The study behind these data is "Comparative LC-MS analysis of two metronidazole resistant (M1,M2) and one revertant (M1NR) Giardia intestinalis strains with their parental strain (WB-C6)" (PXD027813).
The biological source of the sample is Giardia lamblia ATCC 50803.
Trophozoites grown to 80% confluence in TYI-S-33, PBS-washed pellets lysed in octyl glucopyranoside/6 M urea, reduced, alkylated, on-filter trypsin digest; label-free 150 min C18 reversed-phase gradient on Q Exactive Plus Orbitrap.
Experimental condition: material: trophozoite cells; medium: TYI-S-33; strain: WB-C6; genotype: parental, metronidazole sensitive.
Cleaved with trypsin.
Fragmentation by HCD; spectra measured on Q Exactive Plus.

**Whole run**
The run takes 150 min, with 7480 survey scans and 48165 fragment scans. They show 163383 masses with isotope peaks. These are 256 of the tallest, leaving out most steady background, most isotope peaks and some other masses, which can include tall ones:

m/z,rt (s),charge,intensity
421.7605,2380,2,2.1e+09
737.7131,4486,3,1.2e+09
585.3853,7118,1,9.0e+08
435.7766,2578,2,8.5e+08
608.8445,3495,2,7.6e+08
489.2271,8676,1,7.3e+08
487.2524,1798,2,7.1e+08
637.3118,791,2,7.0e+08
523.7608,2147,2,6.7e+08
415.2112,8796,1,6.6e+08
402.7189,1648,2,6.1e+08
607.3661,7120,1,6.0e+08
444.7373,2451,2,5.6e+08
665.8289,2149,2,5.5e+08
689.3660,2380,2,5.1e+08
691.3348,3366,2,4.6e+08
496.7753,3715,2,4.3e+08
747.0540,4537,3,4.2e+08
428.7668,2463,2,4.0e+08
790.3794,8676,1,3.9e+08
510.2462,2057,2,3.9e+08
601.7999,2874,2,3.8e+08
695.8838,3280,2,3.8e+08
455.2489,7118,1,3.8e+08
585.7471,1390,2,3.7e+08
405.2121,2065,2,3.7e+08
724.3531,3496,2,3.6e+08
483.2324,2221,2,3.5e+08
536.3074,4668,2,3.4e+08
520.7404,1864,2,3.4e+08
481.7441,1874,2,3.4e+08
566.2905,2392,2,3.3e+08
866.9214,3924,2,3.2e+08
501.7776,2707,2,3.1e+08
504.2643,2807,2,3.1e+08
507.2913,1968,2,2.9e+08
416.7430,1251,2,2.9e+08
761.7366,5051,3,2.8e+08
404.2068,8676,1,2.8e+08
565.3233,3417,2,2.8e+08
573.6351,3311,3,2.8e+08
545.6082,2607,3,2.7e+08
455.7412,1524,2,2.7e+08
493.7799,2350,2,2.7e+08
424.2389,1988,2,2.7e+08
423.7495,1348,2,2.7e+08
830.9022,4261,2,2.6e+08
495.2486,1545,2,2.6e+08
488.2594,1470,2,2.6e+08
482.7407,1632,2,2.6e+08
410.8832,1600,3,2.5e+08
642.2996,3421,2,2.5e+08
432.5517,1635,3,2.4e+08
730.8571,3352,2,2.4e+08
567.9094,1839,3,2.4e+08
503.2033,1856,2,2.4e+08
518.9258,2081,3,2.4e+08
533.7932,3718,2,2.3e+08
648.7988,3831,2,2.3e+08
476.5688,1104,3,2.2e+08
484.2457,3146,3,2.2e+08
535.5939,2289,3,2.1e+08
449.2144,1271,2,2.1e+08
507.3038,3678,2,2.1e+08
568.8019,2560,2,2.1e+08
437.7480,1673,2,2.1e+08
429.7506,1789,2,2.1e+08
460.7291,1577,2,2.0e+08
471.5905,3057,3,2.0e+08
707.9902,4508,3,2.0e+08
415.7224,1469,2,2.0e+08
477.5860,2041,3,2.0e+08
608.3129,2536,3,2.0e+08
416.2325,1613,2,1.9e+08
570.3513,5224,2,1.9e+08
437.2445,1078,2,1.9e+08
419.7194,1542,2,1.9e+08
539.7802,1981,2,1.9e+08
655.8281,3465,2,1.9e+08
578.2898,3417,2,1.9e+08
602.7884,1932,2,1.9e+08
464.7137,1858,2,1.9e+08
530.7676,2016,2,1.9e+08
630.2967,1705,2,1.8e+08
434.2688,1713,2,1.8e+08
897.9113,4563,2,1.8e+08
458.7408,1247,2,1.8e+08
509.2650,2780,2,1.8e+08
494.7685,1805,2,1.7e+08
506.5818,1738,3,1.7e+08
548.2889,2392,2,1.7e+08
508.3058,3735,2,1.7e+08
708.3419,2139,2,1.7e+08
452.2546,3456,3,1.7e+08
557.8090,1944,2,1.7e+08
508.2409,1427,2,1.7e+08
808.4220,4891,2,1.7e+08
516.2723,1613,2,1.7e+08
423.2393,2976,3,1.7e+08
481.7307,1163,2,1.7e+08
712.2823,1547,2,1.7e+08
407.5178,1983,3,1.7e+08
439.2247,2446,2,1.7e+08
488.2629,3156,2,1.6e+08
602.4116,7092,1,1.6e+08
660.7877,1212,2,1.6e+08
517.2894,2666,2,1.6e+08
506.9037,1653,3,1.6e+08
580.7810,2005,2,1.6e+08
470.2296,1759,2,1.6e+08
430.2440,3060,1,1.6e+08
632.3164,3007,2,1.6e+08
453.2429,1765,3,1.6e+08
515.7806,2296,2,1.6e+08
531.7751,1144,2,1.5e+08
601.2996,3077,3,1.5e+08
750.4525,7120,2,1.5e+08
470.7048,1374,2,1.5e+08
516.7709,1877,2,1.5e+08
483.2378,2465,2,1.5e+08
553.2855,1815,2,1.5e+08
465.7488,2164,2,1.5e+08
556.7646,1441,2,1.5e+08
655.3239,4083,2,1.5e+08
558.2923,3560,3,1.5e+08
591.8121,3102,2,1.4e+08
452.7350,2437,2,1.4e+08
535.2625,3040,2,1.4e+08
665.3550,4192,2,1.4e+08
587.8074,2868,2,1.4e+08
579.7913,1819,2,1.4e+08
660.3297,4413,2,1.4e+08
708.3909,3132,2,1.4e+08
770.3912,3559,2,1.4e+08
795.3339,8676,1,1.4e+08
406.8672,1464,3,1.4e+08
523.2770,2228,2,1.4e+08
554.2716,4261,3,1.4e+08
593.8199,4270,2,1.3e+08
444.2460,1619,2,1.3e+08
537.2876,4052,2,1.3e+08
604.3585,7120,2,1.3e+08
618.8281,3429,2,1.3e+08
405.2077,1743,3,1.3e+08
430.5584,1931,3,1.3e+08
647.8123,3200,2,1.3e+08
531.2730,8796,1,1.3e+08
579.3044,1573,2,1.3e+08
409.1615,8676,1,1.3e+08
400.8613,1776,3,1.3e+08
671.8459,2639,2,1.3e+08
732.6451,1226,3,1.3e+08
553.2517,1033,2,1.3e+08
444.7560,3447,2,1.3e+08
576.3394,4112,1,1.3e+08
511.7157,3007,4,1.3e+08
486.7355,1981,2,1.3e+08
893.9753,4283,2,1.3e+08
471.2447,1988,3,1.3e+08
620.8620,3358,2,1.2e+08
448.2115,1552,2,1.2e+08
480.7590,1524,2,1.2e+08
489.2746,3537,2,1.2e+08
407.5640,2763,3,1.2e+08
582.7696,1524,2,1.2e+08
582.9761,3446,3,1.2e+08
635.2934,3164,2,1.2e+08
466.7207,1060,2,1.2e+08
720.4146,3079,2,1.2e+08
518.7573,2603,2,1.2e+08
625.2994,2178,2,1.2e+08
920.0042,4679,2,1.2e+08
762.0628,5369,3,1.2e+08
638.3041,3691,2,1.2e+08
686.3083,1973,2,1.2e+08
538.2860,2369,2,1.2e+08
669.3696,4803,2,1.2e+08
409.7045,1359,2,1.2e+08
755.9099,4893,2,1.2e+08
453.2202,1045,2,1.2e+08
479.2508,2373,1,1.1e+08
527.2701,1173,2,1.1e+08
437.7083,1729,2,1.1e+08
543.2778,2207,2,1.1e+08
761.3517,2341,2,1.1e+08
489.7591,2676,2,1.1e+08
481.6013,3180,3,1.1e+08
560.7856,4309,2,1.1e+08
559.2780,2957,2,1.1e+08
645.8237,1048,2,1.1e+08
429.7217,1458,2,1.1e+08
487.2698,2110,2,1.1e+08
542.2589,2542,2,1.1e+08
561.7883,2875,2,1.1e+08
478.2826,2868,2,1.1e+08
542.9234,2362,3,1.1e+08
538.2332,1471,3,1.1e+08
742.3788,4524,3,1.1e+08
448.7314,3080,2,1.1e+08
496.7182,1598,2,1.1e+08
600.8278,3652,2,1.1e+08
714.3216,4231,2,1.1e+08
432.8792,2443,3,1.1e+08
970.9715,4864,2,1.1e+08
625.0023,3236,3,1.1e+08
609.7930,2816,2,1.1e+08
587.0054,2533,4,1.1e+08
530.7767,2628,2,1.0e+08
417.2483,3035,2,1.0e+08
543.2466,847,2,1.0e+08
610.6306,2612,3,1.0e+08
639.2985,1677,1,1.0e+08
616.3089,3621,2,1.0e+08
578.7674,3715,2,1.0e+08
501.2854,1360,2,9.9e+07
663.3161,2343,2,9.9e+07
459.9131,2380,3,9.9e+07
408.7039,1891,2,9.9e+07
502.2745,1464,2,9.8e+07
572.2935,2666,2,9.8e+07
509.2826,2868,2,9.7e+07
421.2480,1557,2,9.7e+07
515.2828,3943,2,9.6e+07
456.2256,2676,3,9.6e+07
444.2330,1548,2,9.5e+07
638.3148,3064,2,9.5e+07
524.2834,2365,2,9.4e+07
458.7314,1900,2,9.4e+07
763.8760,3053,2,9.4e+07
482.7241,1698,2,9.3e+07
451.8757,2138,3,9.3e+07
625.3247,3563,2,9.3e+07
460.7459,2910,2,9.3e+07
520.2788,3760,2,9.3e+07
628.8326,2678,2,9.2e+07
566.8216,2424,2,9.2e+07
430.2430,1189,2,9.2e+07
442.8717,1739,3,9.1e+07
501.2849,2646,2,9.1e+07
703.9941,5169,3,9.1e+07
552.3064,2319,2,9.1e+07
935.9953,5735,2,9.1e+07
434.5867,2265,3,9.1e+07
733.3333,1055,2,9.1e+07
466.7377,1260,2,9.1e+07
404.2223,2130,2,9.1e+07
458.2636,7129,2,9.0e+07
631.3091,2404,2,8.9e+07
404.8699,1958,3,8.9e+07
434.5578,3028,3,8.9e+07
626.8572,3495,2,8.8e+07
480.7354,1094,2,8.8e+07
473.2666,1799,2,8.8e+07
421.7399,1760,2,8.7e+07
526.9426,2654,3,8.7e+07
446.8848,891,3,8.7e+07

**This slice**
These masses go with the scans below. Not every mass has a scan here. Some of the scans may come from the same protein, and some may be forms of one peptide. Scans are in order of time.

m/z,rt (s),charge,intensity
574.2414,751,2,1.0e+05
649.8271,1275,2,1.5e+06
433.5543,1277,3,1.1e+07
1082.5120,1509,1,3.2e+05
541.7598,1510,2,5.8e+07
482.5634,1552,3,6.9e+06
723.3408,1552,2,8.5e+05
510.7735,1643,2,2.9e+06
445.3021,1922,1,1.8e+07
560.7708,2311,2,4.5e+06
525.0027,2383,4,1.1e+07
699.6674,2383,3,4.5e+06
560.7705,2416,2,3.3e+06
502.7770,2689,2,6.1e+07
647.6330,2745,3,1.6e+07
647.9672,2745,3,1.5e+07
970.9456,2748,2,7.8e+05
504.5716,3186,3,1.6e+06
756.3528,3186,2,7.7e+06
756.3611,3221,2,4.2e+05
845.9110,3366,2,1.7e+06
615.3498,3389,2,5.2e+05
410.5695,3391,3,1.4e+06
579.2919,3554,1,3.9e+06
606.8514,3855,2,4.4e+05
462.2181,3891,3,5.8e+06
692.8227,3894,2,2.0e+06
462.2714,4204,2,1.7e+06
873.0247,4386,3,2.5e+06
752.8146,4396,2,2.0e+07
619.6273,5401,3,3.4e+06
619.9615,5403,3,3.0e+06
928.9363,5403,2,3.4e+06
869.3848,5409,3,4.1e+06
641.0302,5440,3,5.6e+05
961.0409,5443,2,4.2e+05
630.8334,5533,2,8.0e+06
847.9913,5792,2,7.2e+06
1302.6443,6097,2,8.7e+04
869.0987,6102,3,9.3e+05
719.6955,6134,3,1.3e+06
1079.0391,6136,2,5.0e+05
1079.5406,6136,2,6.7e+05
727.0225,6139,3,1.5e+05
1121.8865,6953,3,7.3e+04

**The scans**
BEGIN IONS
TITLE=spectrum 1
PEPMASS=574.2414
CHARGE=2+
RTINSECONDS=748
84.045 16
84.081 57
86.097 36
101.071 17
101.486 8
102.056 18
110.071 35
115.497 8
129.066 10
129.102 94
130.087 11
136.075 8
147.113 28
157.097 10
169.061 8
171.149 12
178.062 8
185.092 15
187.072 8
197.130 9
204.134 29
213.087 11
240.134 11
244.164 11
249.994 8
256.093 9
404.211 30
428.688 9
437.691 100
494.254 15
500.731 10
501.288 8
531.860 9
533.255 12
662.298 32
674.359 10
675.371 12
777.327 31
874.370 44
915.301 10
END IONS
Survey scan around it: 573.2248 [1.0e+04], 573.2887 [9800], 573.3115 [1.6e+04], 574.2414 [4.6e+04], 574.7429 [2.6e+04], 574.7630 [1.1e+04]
Likeliest peptide: EGSPDEEAE(cam)K
Confidence: 70%
Protein: Giardin subunit alpha-2 (P19389), if the peptide is right
Ion assignments: 84.045 is imm. E-H2O; 84.081 is imm. K-NH3; 102.056 is a1; 129.102 is y1-H2O; 130.087 is y1-NH3; 147.113 is y1; 157.097 is int SP-CO; 169.061 is b2-H2O; 185.092 is int SP; 187.072 is b2; 213.087 is int PD; 256.093 is b3-H2O; 404.211 is y3; 428.688 is y7-H2O++; 437.691 is y7++; 533.255 is y4; 662.298 is y5; 777.327 is y6; 874.370 is y7

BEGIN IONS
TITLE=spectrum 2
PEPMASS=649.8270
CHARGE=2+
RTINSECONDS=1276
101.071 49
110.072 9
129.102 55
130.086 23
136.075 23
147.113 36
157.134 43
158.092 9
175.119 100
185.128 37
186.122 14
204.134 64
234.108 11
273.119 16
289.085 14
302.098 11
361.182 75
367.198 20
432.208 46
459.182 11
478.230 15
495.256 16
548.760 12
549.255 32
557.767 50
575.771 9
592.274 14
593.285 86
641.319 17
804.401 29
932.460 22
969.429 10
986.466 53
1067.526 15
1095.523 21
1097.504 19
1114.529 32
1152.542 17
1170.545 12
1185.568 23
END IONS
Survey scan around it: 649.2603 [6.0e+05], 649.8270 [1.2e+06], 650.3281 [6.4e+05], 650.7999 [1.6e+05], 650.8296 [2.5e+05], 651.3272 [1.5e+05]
Likeliest peptide: IAQGYRDQYGK
Confidence: 99%
Protein: Giardin subunit alpha-2 (P19389)
Ion assignments: 101.071 is imm. Q; 129.102 is y1-H2O; 130.086 is y1-NH3; 136.075 is imm. Y; 147.113 is y1; 157.134 is a2; 185.128 is b2; 186.122 is y2-H2O; 204.134 is y2; 367.198 is y3; 478.230 is y4-NH3; 495.256 is y4; 548.760 is y9-H2O++; 549.255 is y9-NH3++; 557.767 is y9++; 592.274 is y5-H2O; 593.285 is y10++; 641.319 is precursor-NH3++; 804.401 is b7; 932.460 is b8; 986.466 is y8; 1067.526 is a9; 1095.523 is b9; 1097.504 is y9-NH3; 1114.529 is y9; 1152.542 is b10; 1185.568 is y10

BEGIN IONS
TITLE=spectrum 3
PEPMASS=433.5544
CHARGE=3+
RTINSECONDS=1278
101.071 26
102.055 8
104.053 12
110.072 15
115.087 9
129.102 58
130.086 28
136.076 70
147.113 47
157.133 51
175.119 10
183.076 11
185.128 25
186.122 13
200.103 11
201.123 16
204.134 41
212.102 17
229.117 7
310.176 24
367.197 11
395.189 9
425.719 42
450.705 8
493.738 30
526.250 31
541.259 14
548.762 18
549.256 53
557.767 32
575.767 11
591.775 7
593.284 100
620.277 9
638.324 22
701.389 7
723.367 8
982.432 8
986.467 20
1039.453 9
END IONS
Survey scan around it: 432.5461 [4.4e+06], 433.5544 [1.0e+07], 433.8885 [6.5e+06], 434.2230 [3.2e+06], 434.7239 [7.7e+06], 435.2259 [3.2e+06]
The same neutral mass as scan 2, in a different charge state and at about the same time. Recurring here: scan 2's b2, y1, y2, y3, y8, y9++ and y10++.
Likeliest peptide: IAQGYRDQYGK
Confidence: 99%
Protein: Giardin subunit alpha-2 (P19389)
Ion assignments: 101.071 is imm. Q; 129.102 is y1-H2O; 130.086 is y1-NH3; 136.076 is imm. Y; 147.113 is y1; 157.133 is a2; 185.128 is b2; 186.122 is y2-H2O; 200.103 is int AQ; 204.134 is y2; 367.197 is y3; 493.738 is y8++; 548.762 is y9-H2O++; 549.256 is y9-NH3++; 557.767 is y9++; 593.284 is y10++; 986.467 is y8

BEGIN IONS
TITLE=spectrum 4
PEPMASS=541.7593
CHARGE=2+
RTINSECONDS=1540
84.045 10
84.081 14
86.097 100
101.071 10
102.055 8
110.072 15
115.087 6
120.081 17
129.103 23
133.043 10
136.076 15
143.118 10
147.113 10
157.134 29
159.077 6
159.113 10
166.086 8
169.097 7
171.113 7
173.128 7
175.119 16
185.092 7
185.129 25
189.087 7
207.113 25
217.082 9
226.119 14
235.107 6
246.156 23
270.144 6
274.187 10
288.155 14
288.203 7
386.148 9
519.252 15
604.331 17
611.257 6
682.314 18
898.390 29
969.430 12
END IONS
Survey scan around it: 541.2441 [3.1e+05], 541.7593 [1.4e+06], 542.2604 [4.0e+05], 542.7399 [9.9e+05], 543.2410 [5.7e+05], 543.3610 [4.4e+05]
Likeliest peptide: IASEYSADAR
Confidence: 99%
Protein: Giardin subunit alpha-2 (P19389)
Ion assignments: 84.045 is imm. E-H2O; 86.097 is imm. L/I; 102.055 is imm. E; 136.076 is imm. Y; 157.134 is a2; 159.077 is int AS; 175.119 is y1; 185.129 is b2; 189.087 is int SE-CO; 217.082 is int SE; 246.156 is y2; 519.252 is y5; 682.314 is y6; 898.390 is y8; 969.430 is y9

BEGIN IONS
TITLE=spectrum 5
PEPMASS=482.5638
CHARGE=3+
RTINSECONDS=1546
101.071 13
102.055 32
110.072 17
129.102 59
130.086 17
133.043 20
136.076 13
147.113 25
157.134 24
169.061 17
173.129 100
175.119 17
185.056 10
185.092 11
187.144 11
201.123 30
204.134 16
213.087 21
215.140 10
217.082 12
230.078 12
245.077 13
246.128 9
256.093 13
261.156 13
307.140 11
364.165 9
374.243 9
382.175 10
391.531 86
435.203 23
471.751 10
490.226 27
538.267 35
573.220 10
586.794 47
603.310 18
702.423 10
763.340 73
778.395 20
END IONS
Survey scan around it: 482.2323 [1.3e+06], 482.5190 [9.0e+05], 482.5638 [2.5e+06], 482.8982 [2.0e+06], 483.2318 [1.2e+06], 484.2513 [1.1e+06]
Likeliest peptide: EGSPDEEAEKLNK
Confidence: 99%
Protein: Giardin subunit alpha-2 (P19389)
Ion assignments: 102.055 is a1; 129.102 is y1-H2O; 130.086 is y1-NH3; 147.113 is y1; 169.061 is b2-H2O; 256.093 is b3-H2O; 261.156 is y2; 374.243 is y3; 391.531 is y10+++; 471.751 is y8-H2O++; 538.267 is y9++; 586.794 is y10++; 702.423 is y6

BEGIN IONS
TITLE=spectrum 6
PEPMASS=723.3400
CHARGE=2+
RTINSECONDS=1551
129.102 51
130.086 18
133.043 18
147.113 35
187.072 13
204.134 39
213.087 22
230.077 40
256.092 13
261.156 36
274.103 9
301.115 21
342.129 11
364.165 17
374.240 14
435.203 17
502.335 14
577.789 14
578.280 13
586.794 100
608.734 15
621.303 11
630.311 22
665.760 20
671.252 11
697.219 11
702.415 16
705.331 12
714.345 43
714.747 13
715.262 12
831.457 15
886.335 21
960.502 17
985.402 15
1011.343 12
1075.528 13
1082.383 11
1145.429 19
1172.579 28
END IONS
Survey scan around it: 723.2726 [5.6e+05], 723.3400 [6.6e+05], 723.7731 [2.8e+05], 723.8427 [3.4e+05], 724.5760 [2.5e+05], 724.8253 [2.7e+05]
The same neutral mass as scan 5, at another charge and at about the same time. The peaks in common include that scan's y1, y2, y3, y6 and y10++.
Likeliest peptide: EGSPDEEAEKLNK
Confidence: 99%
Protein: Giardin subunit alpha-2 (P19389)
Ion assignments: 129.102 is y1-H2O; 130.086 is y1-NH3; 147.113 is y1; 187.072 is b2; 213.087 is int PD; 256.092 is b3-H2O; 261.156 is y2; 274.103 is b3; 342.129 is int PDE; 374.240 is y3; 502.335 is y4; 577.789 is y10-H2O++; 578.280 is y10-NH3++; 586.794 is y10++; 621.303 is y11-H2O++; 630.311 is y11++; 671.252 is int PDEEAE; 702.415 is y6; 831.457 is y7; 960.502 is y8; 1075.528 is y9; 1172.579 is y10

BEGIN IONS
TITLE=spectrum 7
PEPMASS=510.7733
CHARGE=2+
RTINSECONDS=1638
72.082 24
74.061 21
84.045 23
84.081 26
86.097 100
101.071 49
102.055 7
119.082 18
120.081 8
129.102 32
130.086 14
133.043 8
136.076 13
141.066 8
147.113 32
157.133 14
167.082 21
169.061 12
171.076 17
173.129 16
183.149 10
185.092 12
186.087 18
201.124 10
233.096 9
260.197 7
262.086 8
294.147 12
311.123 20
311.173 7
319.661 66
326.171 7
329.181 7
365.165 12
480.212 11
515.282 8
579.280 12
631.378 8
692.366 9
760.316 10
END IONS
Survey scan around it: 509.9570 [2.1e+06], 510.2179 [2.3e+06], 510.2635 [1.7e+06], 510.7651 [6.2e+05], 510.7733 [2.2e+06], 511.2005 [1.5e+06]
Likeliest peptide: LSQIVADM(ox)K
Confidence: 99%
Protein: Giardin subunit alpha-2 (P19389)
Ion assignments: 72.082 is imm. V; 84.045 is imm. Q-NH3; 84.081 is imm. K-NH3; 86.097 is imm. L/I; 101.071 is imm. Q; 129.102 is y1-H2O; 130.086 is y1-NH3; 147.113 is y1; 173.129 is a2; 201.124 is b2; 294.147 is y2; 311.173 is b3-H2O; 329.181 is b3; 480.212 is y4; 515.282 is y5-CH4SO; 579.280 is y5; 692.366 is y6

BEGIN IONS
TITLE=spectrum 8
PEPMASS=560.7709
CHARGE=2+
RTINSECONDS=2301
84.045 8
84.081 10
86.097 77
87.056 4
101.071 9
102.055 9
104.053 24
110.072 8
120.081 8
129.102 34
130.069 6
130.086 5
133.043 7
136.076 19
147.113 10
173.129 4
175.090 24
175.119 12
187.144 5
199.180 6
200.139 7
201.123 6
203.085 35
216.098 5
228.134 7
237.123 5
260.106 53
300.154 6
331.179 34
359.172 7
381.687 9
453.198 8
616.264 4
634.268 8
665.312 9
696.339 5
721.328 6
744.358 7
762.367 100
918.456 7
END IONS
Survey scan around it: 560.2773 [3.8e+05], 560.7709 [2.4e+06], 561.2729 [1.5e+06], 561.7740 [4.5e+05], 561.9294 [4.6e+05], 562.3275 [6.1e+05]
Likeliest peptide: MAGVPPEEYK
Confidence: 99%
Protein: Giardin subunit alpha-2 (P19389)
Ion assignments: 84.045 is imm. E-H2O; 84.081 is imm. K-NH3; 102.055 is imm. E; 104.053 is imm. M; 129.102 is y1-H2O; 130.086 is y1-NH3; 136.076 is imm. Y; 147.113 is y1; 175.090 is a2; 203.085 is b2; 228.134 is int AGV; 260.106 is b3; 331.179 is a4; 359.172 is b4; 381.687 is y6++; 453.198 is int PPEE; 616.264 is int PPEEY; 665.312 is y5; 744.358 is y6-H2O; 762.367 is y6; 918.456 is y8

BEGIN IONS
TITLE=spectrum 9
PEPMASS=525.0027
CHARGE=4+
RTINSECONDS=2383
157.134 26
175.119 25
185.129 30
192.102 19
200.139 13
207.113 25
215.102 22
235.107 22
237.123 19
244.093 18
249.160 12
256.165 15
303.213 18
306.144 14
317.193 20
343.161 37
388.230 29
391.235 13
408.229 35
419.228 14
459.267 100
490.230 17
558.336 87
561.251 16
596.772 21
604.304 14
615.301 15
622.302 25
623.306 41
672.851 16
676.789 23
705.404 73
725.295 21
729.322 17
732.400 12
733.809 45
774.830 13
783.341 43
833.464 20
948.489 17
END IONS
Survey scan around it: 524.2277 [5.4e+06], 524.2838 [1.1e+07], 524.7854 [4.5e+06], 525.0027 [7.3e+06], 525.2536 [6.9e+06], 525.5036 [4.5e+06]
Likeliest peptide: LAAYLVNC(cam)AC(cam)NDKGDEKR
Confidence: 99%
Protein: Giardin subunit alpha-2 (P19389)
Ion assignments: 157.134 is a2; 175.119 is y1; 185.129 is b2; 256.165 is b3; 303.213 is y2; 306.144 is int AAY; 391.235 is a4; 419.228 is b4; 561.251 is y9++; 596.772 is y10++; 604.304 is y5; 676.789 is y11++; 725.295 is y12-NH3++; 732.400 is y6; 733.809 is y12++; 774.830 is y13-NH3++; 783.341 is y13++

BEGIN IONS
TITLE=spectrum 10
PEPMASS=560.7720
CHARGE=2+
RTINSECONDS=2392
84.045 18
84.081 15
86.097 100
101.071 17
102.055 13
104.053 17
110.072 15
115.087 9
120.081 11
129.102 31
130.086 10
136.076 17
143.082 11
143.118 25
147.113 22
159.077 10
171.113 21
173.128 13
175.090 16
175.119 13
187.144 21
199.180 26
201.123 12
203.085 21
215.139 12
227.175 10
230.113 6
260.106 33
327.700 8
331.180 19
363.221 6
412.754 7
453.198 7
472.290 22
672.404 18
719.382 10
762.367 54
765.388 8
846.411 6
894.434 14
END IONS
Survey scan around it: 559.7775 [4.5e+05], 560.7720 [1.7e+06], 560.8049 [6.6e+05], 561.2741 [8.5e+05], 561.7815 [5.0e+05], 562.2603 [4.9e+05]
The same precursor as scan 8, but 2 min later. The peaks in common include that scan's b2, b3, y1 and y6.
Likeliest peptide: MAGVPPEEYK
Confidence: 70%
Protein: Giardin subunit alpha-2 (P19389), if the peptide is right
Ion assignments: 84.045 is imm. E-H2O; 84.081 is imm. K-NH3; 102.055 is imm. E; 104.053 is imm. M; 129.102 is y1-H2O; 130.086 is y1-NH3; 136.076 is imm. Y; 147.113 is y1; 175.090 is a2; 203.085 is b2; 260.106 is b3; 453.198 is int PPEE; 762.367 is y6

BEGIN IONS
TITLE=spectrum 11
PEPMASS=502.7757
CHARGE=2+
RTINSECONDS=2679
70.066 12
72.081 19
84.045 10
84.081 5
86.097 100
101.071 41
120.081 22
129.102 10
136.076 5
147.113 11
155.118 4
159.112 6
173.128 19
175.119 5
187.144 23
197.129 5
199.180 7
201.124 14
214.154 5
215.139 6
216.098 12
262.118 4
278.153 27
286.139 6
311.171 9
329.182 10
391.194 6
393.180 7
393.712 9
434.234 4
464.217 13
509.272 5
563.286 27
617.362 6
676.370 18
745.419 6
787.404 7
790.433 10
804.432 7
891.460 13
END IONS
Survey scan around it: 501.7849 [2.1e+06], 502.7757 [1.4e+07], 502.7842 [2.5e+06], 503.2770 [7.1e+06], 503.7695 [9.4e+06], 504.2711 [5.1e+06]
Relative to scan 7, the neutral mass is about 16.00 Da lighter. Shared peaks include scan 7's b2, b3 and y1. Moved by the same mass: scan 7's y2 to 278.153, y4 to 464.217, y5 to 563.286, y6 to 676.370.
Likeliest peptide: LSQIVADMK
Confidence: 99%
Protein: Giardin subunit alpha-2 (P19389)
Ion assignments: 72.081 is imm. V; 84.045 is imm. Q-NH3; 84.081 is imm. K-NH3; 86.097 is imm. L/I; 101.071 is imm. Q; 129.102 is y1-H2O; 147.113 is y1; 173.128 is a2; 201.124 is b2; 216.098 is int SQ; 278.153 is y2; 286.139 is int VAD; 311.171 is b3-H2O; 329.182 is b3; 393.180 is y3; 393.712 is y7-H2O++; 464.217 is y4; 563.286 is y5; 676.370 is y6; 787.404 is y7-NH3; 804.432 is y7; 891.460 is y8

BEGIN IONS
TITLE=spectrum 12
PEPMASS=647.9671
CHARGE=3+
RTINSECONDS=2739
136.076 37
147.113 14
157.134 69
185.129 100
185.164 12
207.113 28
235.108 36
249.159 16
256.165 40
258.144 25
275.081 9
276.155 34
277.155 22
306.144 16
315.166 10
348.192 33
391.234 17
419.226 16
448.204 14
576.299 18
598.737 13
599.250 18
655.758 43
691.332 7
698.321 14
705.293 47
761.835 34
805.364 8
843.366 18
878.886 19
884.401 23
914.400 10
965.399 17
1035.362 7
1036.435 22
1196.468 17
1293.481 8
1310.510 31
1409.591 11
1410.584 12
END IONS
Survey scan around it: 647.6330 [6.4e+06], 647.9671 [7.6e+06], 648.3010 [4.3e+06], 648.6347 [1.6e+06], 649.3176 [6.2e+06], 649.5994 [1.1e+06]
Likeliest peptide: LAAYLVNC(cam)AC(cam)NDKGDEK with an M+1 precursor
Confidence: 99%
Protein: Giardin subunit alpha-2 (P19389)
Ion assignments: 136.076 is imm. Y; 147.113 is y1; 157.134 is a2; 185.129 is b2; 207.113 is int AY-CO; 235.108 is int AY; 249.159 is int YL-CO; 256.165 is b3; 258.144 is y2-H2O; 275.081 is int NC(cam); 276.155 is y2; 277.155 is int YL; 306.144 is int AAY; 348.192 is int AYL; 391.234 is a4; 419.226 is b4; 448.204 is y4; 576.299 is y5; 598.737 is y10++; 655.758 is y11++; 691.332 is y6; 705.293 is y12++; 761.835 is y13++; 805.364 is y7; 843.366 is y14++; 878.886 is y15++; 914.400 is y16++; 965.399 is y8; 1036.435 is y9; 1196.468 is y10; 1293.481 is y11-NH3; 1310.510 is y11

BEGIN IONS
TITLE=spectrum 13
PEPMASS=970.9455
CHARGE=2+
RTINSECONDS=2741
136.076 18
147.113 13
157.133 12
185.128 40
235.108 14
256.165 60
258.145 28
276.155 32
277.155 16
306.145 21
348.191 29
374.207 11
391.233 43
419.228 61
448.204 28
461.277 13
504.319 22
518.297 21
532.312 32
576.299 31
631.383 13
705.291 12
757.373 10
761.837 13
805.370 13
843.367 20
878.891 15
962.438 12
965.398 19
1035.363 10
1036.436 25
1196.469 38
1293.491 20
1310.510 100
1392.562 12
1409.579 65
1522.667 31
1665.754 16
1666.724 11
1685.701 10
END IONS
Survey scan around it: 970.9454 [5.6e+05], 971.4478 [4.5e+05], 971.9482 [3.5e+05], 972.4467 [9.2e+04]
Against scan 9, the neutral mass is about 156.11 Da lighter. Recurring here: scan 9's b2, b3 and b4. Moved by the same mass, divided by the ion's charge: scan 9's y2 to 147.113 (y1 here), y5 to 448.204 (y4 here), y6 to 576.299 (y5 here), y13++ to 705.291 (y12++ here).
Likeliest peptide: LAAYLVNC(cam)AC(cam)NDKGDEK
Confidence: 99%
Protein: Giardin subunit alpha-2 (P19389)
Ion assignments: 136.076 is imm. Y; 147.113 is y1; 157.133 is a2; 185.128 is b2; 235.108 is int AY; 256.165 is b3; 258.145 is y2-H2O; 276.155 is y2; 277.155 is int YL; 306.145 is int AAY; 348.191 is int AYL; 391.233 is a4; 419.228 is b4; 448.204 is y4; 504.319 is a5; 532.312 is b5; 576.299 is y5; 631.383 is b6; 705.291 is y12++; 761.837 is y13++; 805.370 is y7; 843.367 is y14++; 878.891 is y15++; 962.438 is precursor-NH3++; 965.398 is y8; 1036.436 is y9; 1196.469 is y10; 1293.491 is y11-NH3; 1310.510 is y11; 1392.562 is y12-NH3; 1409.579 is y12; 1522.667 is y13; 1665.754 is b15

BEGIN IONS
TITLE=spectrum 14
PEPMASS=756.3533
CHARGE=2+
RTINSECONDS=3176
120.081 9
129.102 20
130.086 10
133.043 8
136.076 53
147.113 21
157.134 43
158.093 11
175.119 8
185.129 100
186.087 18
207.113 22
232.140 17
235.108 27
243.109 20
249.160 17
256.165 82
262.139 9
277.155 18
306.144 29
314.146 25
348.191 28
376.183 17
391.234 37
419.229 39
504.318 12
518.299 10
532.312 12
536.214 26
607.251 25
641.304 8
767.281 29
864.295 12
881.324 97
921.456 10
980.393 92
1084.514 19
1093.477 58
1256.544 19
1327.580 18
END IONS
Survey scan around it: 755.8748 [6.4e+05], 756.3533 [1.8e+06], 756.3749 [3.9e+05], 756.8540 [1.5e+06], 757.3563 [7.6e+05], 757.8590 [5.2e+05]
Compared with scan 13, the neutral mass is about 429.18 Da lighter. Recurring here: that scan's b2, b3, b4, b5 and y1. Shifted by that mass: that scan's y7 to 376.183 (y3 here), y8 to 536.214 (y4 here), y9 to 607.251 (y5 here), y10 to 767.281 (y6 here), y11 to 881.324 (y7 here).
Likeliest peptide: LAAYLVNC(cam)AC(cam)NDK
Confidence: 99%
Protein: Giardin subunit alpha-2 (P19389)
Ion assignments: 129.102 is y1-H2O; 130.086 is y1-NH3; 133.043 is imm. C(cam); 136.076 is imm. Y; 147.113 is y1; 157.134 is a2; 185.129 is b2; 207.113 is int AY-CO; 235.108 is int AY; 249.160 is int YL-CO; 256.165 is b3; 262.139 is y2; 277.155 is int YL; 306.144 is int AAY; 348.191 is int AYL; 376.183 is y3; 391.234 is a4; 419.229 is b4; 504.318 is a5; 532.312 is b5; 536.214 is y4; 607.251 is y5; 767.281 is y6; 864.295 is y7-NH3; 881.324 is y7; 980.393 is y8; 1093.477 is y9; 1256.544 is y10; 1327.580 is y11

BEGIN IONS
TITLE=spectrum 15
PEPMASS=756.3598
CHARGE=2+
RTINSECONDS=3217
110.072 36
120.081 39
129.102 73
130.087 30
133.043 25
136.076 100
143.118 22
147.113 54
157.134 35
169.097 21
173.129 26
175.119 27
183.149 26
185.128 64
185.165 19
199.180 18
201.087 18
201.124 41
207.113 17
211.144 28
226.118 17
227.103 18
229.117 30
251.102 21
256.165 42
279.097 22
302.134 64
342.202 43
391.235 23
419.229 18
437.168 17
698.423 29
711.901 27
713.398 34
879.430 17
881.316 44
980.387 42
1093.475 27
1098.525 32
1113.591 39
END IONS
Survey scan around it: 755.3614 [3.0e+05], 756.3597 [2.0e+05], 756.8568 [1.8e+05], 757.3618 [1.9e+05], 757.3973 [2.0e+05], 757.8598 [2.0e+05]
Same precursor as scan 14. Recurring here: scan 14's b2, b3, b4, y1, y7, y8 and y9.
Likeliest peptide: LAAYLVNC(cam)AC(cam)NDK
Confidence: 90%
Protein: Giardin subunit alpha-2 (P19389)
Ion assignments: 129.102 is y1-H2O; 130.087 is y1-NH3; 133.043 is imm. C(cam); 136.076 is imm. Y; 147.113 is y1; 157.134 is a2; 185.128 is b2; 256.165 is b3; 391.235 is a4; 419.229 is b4; 881.316 is y7; 980.387 is y8; 1093.475 is y9

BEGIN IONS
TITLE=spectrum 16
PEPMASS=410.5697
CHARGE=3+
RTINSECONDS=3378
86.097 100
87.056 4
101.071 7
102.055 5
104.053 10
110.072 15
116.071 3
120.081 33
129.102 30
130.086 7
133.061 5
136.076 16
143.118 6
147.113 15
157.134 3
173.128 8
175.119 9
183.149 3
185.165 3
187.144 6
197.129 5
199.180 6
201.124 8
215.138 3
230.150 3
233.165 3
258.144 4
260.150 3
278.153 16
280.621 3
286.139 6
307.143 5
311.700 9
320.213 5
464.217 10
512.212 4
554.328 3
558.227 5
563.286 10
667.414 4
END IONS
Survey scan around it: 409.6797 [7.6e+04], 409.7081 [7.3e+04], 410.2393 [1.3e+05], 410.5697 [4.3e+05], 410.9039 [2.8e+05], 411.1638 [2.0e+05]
Relative to scan 11, this peptide measures about 225.15 Da heavier. Shared peaks include scan 11's y1, y2, y4 and y5. Shifted by that mass: that scan's b3 to 554.328 (b5 here).
Likeliest peptide: PKLSQIVADMK
Confidence: 99%
Protein: Giardin subunit alpha-2 (P19389)
Ion assignments: 86.097 is imm. L/I; 101.071 is imm. Q; 104.053 is imm. M; 129.102 is y1-H2O; 130.086 is y1-NH3; 147.113 is y1; 173.128 is int LS-CO; 201.124 is int LS; 278.153 is y2; 286.139 is int VAD; 464.217 is y4; 554.328 is b5; 563.286 is y5; 667.414 is b6

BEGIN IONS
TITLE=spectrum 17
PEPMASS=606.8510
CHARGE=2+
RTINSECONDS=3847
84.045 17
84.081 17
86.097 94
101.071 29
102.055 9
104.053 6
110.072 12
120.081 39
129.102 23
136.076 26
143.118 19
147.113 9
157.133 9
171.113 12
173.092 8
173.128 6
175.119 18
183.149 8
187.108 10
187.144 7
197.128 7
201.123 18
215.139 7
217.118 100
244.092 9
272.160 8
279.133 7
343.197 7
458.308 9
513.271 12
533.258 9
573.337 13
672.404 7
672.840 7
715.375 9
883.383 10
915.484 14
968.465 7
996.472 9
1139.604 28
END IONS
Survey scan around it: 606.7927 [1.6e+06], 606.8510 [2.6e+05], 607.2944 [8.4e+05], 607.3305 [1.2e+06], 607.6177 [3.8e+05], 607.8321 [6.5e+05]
Likeliest peptide: TAVLLGDIPASR
Confidence: 50%
Protein: Nucleolar protein 56 (GL50803_0010577, A8BK61), if the peptide is right
Ion assignments: 86.097 is imm. L/I; 173.092 is b2; 175.119 is y1; 272.160 is b3; 715.375 is y7

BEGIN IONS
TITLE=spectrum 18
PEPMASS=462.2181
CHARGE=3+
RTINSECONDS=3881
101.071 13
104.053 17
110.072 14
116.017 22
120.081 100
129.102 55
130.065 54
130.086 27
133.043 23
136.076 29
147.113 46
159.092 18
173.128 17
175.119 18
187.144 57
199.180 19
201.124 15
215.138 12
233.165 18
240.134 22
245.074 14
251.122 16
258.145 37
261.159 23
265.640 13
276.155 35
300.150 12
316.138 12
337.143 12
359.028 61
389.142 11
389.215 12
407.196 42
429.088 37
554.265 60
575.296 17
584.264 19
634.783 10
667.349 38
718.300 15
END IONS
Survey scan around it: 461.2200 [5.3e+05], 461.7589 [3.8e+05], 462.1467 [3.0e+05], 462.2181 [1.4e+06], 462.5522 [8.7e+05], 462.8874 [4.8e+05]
Likeliest peptide: KENWC(cam)LFMEK
Confidence: 99%
Protein: Giardin subunit alpha-2 (P19389)
Ion assignments: 104.053 is imm. M; 120.081 is imm. F; 129.102 is y1-H2O; 130.086 is y1-NH3; 133.043 is imm. C(cam); 147.113 is y1; 159.092 is imm. W; 233.165 is int LF-CO; 240.134 is b2-H2O; 258.145 is b2; 261.159 is int LF; 276.155 is y2; 407.196 is y3; 554.265 is y4; 667.349 is y5; 718.300 is b5

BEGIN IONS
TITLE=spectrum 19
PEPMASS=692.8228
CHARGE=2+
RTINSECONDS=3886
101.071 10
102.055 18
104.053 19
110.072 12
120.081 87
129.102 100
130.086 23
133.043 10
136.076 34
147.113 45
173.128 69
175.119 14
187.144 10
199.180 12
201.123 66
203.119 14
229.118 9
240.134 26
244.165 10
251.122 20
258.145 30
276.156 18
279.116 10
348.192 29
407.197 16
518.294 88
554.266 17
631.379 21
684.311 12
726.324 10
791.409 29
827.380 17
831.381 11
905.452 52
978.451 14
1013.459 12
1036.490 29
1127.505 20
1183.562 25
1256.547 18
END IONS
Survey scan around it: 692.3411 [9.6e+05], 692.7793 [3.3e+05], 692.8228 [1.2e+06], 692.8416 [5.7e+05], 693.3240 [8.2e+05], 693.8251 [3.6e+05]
The same neutral mass as scan 18, in a different charge state and at about the same time. Shared peaks include scan 18's b2, y1, y2, y3 and y4.
Likeliest peptide: KENWC(cam)LFMEK
Confidence: 99%
Protein: Giardin subunit alpha-2 (P19389)
Ion assignments: 102.055 is imm. E; 104.053 is imm. M; 120.081 is imm. F; 129.102 is y1-H2O; 130.086 is y1-NH3; 133.043 is imm. C(cam); 147.113 is y1; 240.134 is b2-H2O; 258.145 is b2; 276.156 is y2; 407.197 is y3; 554.266 is y4; 684.311 is precursor-NH3++; 827.380 is y6; 831.381 is b6; 978.451 is b7; 1013.459 is y7; 1127.505 is y8; 1256.547 is y9

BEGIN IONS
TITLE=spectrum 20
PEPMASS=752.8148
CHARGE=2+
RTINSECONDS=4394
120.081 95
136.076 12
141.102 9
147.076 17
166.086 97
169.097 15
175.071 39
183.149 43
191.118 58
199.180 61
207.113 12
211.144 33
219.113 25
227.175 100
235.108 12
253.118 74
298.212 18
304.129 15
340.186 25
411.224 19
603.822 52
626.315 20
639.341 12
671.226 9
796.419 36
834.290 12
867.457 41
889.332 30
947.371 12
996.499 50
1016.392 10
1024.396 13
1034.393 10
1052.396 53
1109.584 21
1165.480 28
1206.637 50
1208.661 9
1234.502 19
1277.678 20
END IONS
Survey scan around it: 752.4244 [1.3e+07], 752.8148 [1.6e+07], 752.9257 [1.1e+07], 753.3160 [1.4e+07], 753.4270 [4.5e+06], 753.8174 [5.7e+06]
Likeliest peptide: AFSESDHDYISSF
Confidence: 99%
Protein: Giardin subunit alpha-2 (P19389)
Ion assignments: 120.081 is imm. F; 136.076 is imm. Y; 166.086 is y1; 191.118 is a2; 219.113 is b2; 235.108 is y2-H2O; 253.118 is y2; 889.332 is b8; 1024.396 is a9; 1034.393 is b9-H2O; 1052.396 is b9; 1165.480 is b10; 1234.502 is b11-H2O

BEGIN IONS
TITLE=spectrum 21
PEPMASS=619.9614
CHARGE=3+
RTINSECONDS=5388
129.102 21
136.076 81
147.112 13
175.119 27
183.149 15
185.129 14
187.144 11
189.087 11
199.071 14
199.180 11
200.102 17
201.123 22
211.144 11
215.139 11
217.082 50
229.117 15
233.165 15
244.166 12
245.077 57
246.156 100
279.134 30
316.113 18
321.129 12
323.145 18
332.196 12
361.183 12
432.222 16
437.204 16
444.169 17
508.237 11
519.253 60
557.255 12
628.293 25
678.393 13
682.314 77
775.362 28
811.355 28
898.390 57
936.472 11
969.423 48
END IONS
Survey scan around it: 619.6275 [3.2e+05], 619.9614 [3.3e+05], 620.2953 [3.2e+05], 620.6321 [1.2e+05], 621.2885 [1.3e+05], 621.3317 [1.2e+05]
Likeliest peptide: DEAQIAFIASEYSADAR with an M+1 precursor
Confidence: 99%
Protein: Giardin subunit alpha-2 (P19389)
Ion assignments: 136.076 is imm. Y; 175.119 is y1; 185.129 is int IA; 200.102 is int AQ; 217.082 is a2; 245.077 is b2; 246.156 is y2; 316.113 is b3; 332.196 is int IAF; 361.183 is y3; 432.222 is y4; 444.169 is b4; 519.253 is y5; 557.255 is b5; 628.293 is b6; 682.314 is y6; 775.362 is b7; 811.355 is y7; 898.390 is y8; 969.423 is y9

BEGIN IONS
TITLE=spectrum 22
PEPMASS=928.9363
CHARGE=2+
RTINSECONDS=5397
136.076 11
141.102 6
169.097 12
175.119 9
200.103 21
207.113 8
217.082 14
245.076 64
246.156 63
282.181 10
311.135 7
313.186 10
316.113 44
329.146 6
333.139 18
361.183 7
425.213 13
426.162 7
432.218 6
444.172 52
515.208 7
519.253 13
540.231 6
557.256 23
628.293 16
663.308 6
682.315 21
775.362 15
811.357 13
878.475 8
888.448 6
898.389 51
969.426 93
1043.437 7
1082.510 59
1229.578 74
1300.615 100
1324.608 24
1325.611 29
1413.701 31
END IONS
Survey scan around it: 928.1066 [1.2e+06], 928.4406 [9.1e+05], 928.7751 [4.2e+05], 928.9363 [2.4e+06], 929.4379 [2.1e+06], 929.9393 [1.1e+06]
Against scan 4, this peptide measures about 774.35 Da heavier. The peaks in common include that scan's y1, y2, y5, y6, y8 and y9.
Likeliest peptide: DEAQIAFIASEYSADAR
Confidence: 99%
Protein: Giardin subunit alpha-2 (P19389)
Ion assignments: 136.076 is imm. Y; 175.119 is y1; 200.103 is int AQ; 217.082 is a2; 245.076 is b2; 246.156 is y2; 311.135 is int EAQ-H2O; 313.186 is int AQI; 316.113 is b3; 329.146 is int EAQ; 361.183 is y3; 426.162 is b4-H2O; 432.218 is y4; 444.172 is b4; 519.253 is y5; 540.231 is b5-NH3; 557.256 is b5; 628.293 is b6; 682.315 is y6; 775.362 is b7; 811.357 is y7; 888.448 is b8; 898.389 is y8; 969.426 is y9; 1082.510 is y10; 1229.578 is y11; 1300.615 is y12; 1413.701 is y13

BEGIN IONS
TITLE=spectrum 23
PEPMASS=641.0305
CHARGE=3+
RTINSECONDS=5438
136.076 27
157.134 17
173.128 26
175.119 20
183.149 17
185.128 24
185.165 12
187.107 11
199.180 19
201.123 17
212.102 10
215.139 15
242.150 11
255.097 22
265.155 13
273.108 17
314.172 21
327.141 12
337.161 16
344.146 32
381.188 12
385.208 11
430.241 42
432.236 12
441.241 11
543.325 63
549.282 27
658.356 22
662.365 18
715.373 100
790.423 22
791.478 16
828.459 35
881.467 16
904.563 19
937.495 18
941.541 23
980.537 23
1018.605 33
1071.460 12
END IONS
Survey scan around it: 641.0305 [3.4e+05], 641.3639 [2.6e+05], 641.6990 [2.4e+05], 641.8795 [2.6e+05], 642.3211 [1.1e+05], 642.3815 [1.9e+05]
Likeliest peptide: IAEIAPNTAVLLGDIPASR
Confidence: 98%
Protein: Nucleolar protein 56 (GL50803_0010577, A8BK61)
Ion assignments: 157.134 is a2; 175.119 is y1; 185.128 is b2; 212.102 is int PN; 314.172 is b3; 385.208 is int AEIA; 430.241 is y4; 543.325 is y5; 658.356 is y6; 715.373 is y7; 828.459 is y8; 881.467 is b9; 941.541 is y9; 980.537 is b10

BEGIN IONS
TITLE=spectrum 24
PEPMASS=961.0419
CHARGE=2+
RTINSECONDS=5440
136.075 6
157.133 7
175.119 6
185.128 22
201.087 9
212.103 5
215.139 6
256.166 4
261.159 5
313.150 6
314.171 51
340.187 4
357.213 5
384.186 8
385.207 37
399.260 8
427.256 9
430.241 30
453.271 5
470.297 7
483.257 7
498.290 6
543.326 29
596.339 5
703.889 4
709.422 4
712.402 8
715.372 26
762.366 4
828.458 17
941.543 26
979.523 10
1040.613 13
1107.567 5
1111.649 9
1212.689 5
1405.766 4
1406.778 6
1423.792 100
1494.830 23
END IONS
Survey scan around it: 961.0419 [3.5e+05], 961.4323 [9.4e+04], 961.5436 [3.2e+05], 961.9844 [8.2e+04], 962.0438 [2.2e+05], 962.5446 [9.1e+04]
Same neutral mass as scan 23, in a different charge state and at about the same time. The peaks in common include scan 23's b2, b3, y1, y4, y5, y7, y8 and y9.
Likeliest peptide: IAEIAPNTAVLLGDIPASR
Confidence: 99%
Protein: Nucleolar protein 56 (GL50803_0010577, A8BK61)
Ion assignments: 157.133 is a2; 175.119 is y1; 185.128 is b2; 201.087 is int AE; 212.103 is int PN; 313.150 is int PNT; 314.171 is b3; 384.186 is int APNT; 385.207 is int AEIA; 399.260 is a4; 427.256 is b4; 430.241 is y4; 470.297 is a5; 483.257 is int PNTAV; 498.290 is b5; 543.326 is y5; 596.339 is int PNTAVL; 703.889 is y14-NH3++; 712.402 is y14++; 715.372 is y7; 828.458 is y8; 941.543 is y9; 1040.613 is y10; 1111.649 is y11; 1212.689 is y12; 1406.778 is y14-NH3; 1423.792 is y14; 1494.830 is y15

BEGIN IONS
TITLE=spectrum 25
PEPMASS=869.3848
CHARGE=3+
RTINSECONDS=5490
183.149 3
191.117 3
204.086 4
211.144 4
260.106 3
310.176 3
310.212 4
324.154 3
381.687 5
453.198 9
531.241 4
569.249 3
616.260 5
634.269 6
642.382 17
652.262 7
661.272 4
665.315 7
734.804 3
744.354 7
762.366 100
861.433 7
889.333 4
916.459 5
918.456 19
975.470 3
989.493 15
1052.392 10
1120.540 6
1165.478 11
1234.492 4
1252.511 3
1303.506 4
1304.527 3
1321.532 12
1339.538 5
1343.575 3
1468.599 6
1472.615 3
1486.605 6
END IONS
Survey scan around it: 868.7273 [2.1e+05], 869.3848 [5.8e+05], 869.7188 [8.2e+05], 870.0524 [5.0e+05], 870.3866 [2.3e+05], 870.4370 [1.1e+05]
Relative to scan 20, this peptide measures about 1101.52 Da heavier. Recurring here: scan 20's b8, b9 and b10.
Likeliest peptide: AFSESDHDYISSFMAGVPPEEYK
Confidence: 99%
Protein: Giardin subunit alpha-2 (P19389)
Ion assignments: 191.117 is a2; 260.106 is int MAG; 310.176 is y2; 324.154 is y5-H2O++; 381.687 is y6++; 453.198 is int PPEE; 616.260 is int PPEEY; 661.272 is b12-H2O++; 665.315 is y5; 734.804 is b13-H2O++; 744.354 is y6-H2O; 762.366 is y6; 861.433 is y7; 889.333 is b8; 918.456 is y8; 989.493 is y9; 1052.392 is b9; 1120.540 is y10; 1165.478 is b10; 1234.492 is b11-H2O; 1252.511 is b11; 1321.532 is b12-H2O; 1339.538 is b12; 1468.599 is b13-H2O; 1486.605 is b13

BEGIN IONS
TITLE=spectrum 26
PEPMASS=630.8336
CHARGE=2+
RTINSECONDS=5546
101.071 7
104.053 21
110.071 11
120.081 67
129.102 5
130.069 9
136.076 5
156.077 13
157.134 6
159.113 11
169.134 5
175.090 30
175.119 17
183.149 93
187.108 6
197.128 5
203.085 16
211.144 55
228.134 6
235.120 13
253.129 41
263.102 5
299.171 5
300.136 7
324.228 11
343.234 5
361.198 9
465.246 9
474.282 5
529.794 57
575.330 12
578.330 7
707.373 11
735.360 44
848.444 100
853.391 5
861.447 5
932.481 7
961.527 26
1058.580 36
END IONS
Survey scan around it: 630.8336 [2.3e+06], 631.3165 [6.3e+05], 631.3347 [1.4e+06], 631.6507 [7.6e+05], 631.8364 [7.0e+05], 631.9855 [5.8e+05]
Likeliest peptide: MAPILC(cam)TLWR
Confidence: 99%
Protein: Giardin subunit alpha-2 (P19389)
Ion assignments: 104.053 is imm. M; 175.090 is a2; 175.119 is y1; 183.149 is int PI-CO; 203.085 is b2; 211.144 is int PI; 300.136 is b3; 324.228 is int PIL; 361.198 is y2; 474.282 is y3; 529.794 is y8++; 575.330 is y4; 735.360 is y5; 848.444 is y6; 961.527 is y7; 1058.580 is y8

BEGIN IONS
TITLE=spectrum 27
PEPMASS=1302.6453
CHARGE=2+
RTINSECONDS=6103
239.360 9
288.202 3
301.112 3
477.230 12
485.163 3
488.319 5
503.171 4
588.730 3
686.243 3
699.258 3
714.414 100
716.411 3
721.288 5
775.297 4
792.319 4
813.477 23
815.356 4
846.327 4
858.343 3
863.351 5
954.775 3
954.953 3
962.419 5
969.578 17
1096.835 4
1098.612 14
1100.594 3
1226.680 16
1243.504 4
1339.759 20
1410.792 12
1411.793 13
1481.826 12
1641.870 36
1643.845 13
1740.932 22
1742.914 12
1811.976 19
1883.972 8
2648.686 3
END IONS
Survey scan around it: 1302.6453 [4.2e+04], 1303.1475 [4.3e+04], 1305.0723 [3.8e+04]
Likeliest peptide: FSGNEDAAAVC(cam)AALQEGVVPETVLR with an M+1 precursor
Confidence: 99%
Protein: Nucleolar protein 56 (GL50803_0010577, A8BK61)
Ion assignments: 288.202 is y2; 301.112 is int GNE; 488.319 is y4; 714.414 is y6; 721.288 is b7; 775.297 is b8-NH3; 792.319 is b8; 813.477 is y7; 846.327 is b9-NH3; 863.351 is b9; 962.419 is b10; 969.578 is y9; 1098.612 is y10; 1226.680 is y11; 1339.759 is y12; 1410.792 is y13; 1411.793 is y13 isotope; 1481.826 is y14; 1641.870 is y15; 1740.932 is y16; 1811.976 is y17

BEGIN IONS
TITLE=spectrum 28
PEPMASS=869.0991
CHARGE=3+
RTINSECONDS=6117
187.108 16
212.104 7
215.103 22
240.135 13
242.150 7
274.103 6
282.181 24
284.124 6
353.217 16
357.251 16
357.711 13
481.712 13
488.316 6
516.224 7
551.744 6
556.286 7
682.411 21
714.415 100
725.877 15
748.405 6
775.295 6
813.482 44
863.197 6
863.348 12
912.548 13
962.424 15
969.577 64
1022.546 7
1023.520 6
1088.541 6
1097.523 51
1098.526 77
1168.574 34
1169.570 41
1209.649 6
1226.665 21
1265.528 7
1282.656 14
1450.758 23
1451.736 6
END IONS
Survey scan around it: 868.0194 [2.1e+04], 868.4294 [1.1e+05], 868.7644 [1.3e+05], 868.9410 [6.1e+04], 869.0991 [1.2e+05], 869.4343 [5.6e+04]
Likeliest peptide: FSGNEDAAAVC(cam)AALQEGVVPETVLR with an M+2 precursor
Confidence: 90%
Protein: Nucleolar protein 56 (GL50803_0010577, A8BK61)
Ion assignments: 242.150 is int AAV; 353.217 is int GVVP; 357.711 is y6++; 488.316 is y4; 714.415 is y6; 775.295 is b8-NH3; 813.482 is y7; 863.348 is b9; 912.548 is y8; 962.424 is b10; 969.577 is y9; 1209.649 is y11-NH3; 1226.665 is y11

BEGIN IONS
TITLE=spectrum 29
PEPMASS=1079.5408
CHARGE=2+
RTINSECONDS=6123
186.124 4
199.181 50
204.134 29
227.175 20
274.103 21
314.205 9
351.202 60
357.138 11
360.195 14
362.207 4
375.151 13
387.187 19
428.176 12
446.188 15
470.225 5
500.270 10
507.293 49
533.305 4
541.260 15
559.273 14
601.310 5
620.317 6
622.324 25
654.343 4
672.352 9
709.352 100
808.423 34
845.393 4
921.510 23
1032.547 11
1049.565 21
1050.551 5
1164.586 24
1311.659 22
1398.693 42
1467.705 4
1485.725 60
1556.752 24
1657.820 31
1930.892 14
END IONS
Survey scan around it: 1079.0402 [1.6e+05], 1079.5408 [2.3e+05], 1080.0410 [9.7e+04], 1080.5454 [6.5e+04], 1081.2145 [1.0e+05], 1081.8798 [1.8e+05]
Likeliest peptide: LISGETASSFDQLVSDGVFGK with an M+1 precursor
Confidence: 99%
Protein: Nucleolar protein 56 (GL50803_0010577, A8BK61)
Ion assignments: 186.124 is y2-H2O; 199.181 is a2; 204.134 is y2; 227.175 is b2; 274.103 is int SGE; 314.205 is b3; 351.202 is y3; 375.151 is int SGET; 387.187 is int ISGE; 500.270 is b5; 507.293 is y5; 601.310 is b6; 622.324 is y6; 654.343 is b7-H2O; 672.352 is b7; 709.352 is y7; 808.423 is y8; 921.510 is y9; 1032.547 is y10-NH3; 1049.565 is y10; 1164.586 is y11; 1311.659 is y12; 1398.693 is y13; 1467.705 is y14-H2O; 1485.725 is y14; 1556.752 is y15; 1657.820 is y16; 1930.892 is y19

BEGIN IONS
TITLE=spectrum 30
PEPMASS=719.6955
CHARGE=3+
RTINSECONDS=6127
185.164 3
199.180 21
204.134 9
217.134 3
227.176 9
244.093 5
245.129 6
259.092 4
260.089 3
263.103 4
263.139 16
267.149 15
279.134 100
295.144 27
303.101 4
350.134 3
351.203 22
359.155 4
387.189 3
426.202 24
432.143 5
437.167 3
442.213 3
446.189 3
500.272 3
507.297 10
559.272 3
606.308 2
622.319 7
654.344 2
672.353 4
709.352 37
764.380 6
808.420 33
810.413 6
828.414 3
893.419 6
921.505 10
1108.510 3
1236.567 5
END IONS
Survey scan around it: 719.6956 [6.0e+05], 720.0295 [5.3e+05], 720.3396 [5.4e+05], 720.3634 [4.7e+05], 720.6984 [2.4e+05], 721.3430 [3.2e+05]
Likeliest peptide: LISGETASSFDQLVSDGVFGK
Confidence: 99%
Protein: Nucleolar protein 56 (GL50803_0010577, A8BK61)
Ion assignments: 199.180 is a2; 204.134 is y2; 227.176 is b2; 244.093 is int DQ; 260.089 is int SDG; 263.103 is int FD; 350.134 is int SFD; 351.203 is y3; 359.155 is int GETA; 387.189 is int ISGE; 437.167 is int SSFD; 500.272 is b5; 507.297 is y5; 622.319 is y6; 654.344 is b7-H2O; 672.353 is b7; 709.352 is y7; 808.420 is y8; 828.414 is b9-H2O; 921.505 is y9; 1108.510 is b11; 1236.567 is b12

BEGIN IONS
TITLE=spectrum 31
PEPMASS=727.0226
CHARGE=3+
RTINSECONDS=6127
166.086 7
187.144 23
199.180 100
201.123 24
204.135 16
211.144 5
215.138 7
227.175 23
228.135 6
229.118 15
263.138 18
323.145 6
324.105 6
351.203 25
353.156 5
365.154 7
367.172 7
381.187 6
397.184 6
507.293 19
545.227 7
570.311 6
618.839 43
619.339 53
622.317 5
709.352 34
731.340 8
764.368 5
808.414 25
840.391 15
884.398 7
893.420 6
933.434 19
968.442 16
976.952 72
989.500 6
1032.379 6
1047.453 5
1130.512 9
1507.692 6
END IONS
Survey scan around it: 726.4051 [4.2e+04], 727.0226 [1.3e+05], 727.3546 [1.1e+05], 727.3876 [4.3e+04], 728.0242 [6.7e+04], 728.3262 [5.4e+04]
Compared with scan 30, this peptide measures about 21.98 Da heavier. The peaks in common include that scan's b2, y2, y3, y5, y6, y7 and y8. Moved by the same mass: that scan's b11 to 1130.512.
Likeliest peptide: LISGETASSFDQLVSDGVFGK with a sodium ion in place of a proton (+21.982 Da) (unlocalised)
Confidence: 90%
Protein: Nucleolar protein 56 (GL50803_0010577, A8BK61)
Ion assignments: 199.180 is a2; 201.123 is int IS; 204.135 is y2; 227.175 is b2; 351.203 is y3; 507.293 is y5; 622.317 is y6; 709.352 is y7; 808.414 is y8; 840.391 is y16++; 933.434 is y18++; 968.442 is y19-NH3++; 976.952 is y19++; 1130.512 is b11; 1507.692 is y14

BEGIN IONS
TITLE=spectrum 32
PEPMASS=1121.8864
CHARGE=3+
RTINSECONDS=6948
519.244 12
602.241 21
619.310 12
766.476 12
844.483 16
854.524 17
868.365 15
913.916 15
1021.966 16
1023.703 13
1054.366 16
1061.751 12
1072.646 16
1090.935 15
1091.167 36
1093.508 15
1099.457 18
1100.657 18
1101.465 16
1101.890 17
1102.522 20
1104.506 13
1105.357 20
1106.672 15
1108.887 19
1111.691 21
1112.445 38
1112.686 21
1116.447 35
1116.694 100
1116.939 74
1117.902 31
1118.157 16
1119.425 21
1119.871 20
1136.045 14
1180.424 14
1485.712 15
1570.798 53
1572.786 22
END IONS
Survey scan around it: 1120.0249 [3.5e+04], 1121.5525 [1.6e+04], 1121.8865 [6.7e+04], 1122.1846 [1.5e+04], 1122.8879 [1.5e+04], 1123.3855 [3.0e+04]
Likeliest peptide: NIDLMLDLYPSGSSADVPVQDSAELLVNEEK with an M+2 precursor
Confidence: 60%
Protein: Nucleolar protein 56 (GL50803_0010577, A8BK61), if the peptide is right
Ion assignments: 519.244 is y4; 844.483 is y7; 1136.045 is y22++; 1570.798 is y14

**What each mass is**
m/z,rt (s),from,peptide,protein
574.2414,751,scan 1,EGSPDEEAE(cam)K (uncertain),"Giardin subunit alpha-2 (P19389), if the peptide is right"
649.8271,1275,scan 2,IAQGYRDQYGK,Giardin subunit alpha-2 (P19389)
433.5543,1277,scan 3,IAQGYRDQYGK,Giardin subunit alpha-2 (P19389)
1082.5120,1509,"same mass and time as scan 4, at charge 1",IASEYSADAR,Giardin subunit alpha-2 (P19389)
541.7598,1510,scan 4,IASEYSADAR,Giardin subunit alpha-2 (P19389)
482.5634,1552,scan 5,EGSPDEEAEKLNK,Giardin subunit alpha-2 (P19389)
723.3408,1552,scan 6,EGSPDEEAEKLNK,Giardin subunit alpha-2 (P19389)
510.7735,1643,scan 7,LSQIVADM(ox)K,Giardin subunit alpha-2 (P19389)
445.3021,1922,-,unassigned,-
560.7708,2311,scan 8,MAGVPPEEYK,Giardin subunit alpha-2 (P19389)
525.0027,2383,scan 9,LAAYLVNC(cam)AC(cam)NDKGDEKR,Giardin subunit alpha-2 (P19389)
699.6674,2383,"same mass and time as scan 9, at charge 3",LAAYLVNC(cam)AC(cam)NDKGDEKR,Giardin subunit alpha-2 (P19389)
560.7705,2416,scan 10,MAGVPPEEYK (uncertain),"Giardin subunit alpha-2 (P19389), if the peptide is right"
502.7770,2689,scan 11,LSQIVADMK,Giardin subunit alpha-2 (P19389)
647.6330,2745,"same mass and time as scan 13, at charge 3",LAAYLVNC(cam)AC(cam)NDKGDEK,Giardin subunit alpha-2 (P19389)
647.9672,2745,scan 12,LAAYLVNC(cam)AC(cam)NDKGDEK with an M+1 precursor,Giardin subunit alpha-2 (P19389)
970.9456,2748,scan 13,LAAYLVNC(cam)AC(cam)NDKGDEK,Giardin subunit alpha-2 (P19389)
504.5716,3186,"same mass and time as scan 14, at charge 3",LAAYLVNC(cam)AC(cam)NDK,Giardin subunit alpha-2 (P19389)
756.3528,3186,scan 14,LAAYLVNC(cam)AC(cam)NDK,Giardin subunit alpha-2 (P19389)
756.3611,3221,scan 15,LAAYLVNC(cam)AC(cam)NDK,Giardin subunit alpha-2 (P19389)
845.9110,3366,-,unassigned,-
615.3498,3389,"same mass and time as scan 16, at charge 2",PKLSQIVADMK,Giardin subunit alpha-2 (P19389)
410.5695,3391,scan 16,PKLSQIVADMK,Giardin subunit alpha-2 (P19389)
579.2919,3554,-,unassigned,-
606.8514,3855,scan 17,TAVLLGDIPASR (only a guess),"Nucleolar protein 56 (A8BK61), if the peptide is right"
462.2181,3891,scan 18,KENWC(cam)LFMEK,Giardin subunit alpha-2 (P19389)
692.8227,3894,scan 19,KENWC(cam)LFMEK,Giardin subunit alpha-2 (P19389)
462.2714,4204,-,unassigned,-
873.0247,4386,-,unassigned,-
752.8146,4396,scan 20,AFSESDHDYISSF,Giardin subunit alpha-2 (P19389)
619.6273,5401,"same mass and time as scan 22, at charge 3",DEAQIAFIASEYSADAR,Giardin subunit alpha-2 (P19389)
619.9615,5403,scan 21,DEAQIAFIASEYSADAR with an M+1 precursor,Giardin subunit alpha-2 (P19389)
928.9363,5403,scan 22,DEAQIAFIASEYSADAR,Giardin subunit alpha-2 (P19389)
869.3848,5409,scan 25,AFSESDHDYISSFMAGVPPEEYK,Giardin subunit alpha-2 (P19389)
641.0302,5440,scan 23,IAEIAPNTAVLLGDIPASR,Nucleolar protein 56 (A8BK61)
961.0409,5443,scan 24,IAEIAPNTAVLLGDIPASR,Nucleolar protein 56 (A8BK61)
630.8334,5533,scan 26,MAPILC(cam)TLWR,Giardin subunit alpha-2 (P19389)
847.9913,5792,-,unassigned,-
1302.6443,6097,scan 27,FSGNEDAAAVC(cam)AALQEGVVPETVLR with an M+1 precursor,Nucleolar protein 56 (A8BK61)
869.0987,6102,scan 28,FSGNEDAAAVC(cam)AALQEGVVPETVLR with an M+2 precursor,Nucleolar protein 56 (A8BK61)
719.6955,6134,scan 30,LISGETASSFDQLVSDGVFGK,Nucleolar protein 56 (A8BK61)
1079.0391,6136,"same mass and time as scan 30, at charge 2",LISGETASSFDQLVSDGVFGK,Nucleolar protein 56 (A8BK61)
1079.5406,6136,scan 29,LISGETASSFDQLVSDGVFGK with an M+1 precursor,Nucleolar protein 56 (A8BK61)
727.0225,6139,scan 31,"LISGETASSFDQLVSDGVFGK plus a sodium ion in place of a proton (+21.982 Da), site not determined",Nucleolar protein 56 (A8BK61)
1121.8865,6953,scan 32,NIDLMLDLYPSGSSADVPVQDSAELLVNEEK with an M+2 precursor (uncertain),"Nucleolar protein 56 (A8BK61), if the peptide is right"

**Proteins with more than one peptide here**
- Scans 2, 3, 4, 5, 6, 7, 8, 9, 11, 12, 13, 14, 15, 16, 18, 19, 20, 21, 22, 25 and 26: 14 peptides of Giardin subunit alpha-2 (P19389). These scans cover residues 2-12, 19-35, 38-48, 133-142, 152-187, 230-247 and 284-293 of its 296 residues. Scans 1 and 10 may belong here too.
- Scans 23, 24, 27, 28, 29, 30 and 31: 3 peptides of Nucleolar protein 56 (GL50803_0010577, A8BK61). These scans cover residues 52-76, 220-240 and 291-309 of its 498 residues. Scans 17 and 32 may belong here too.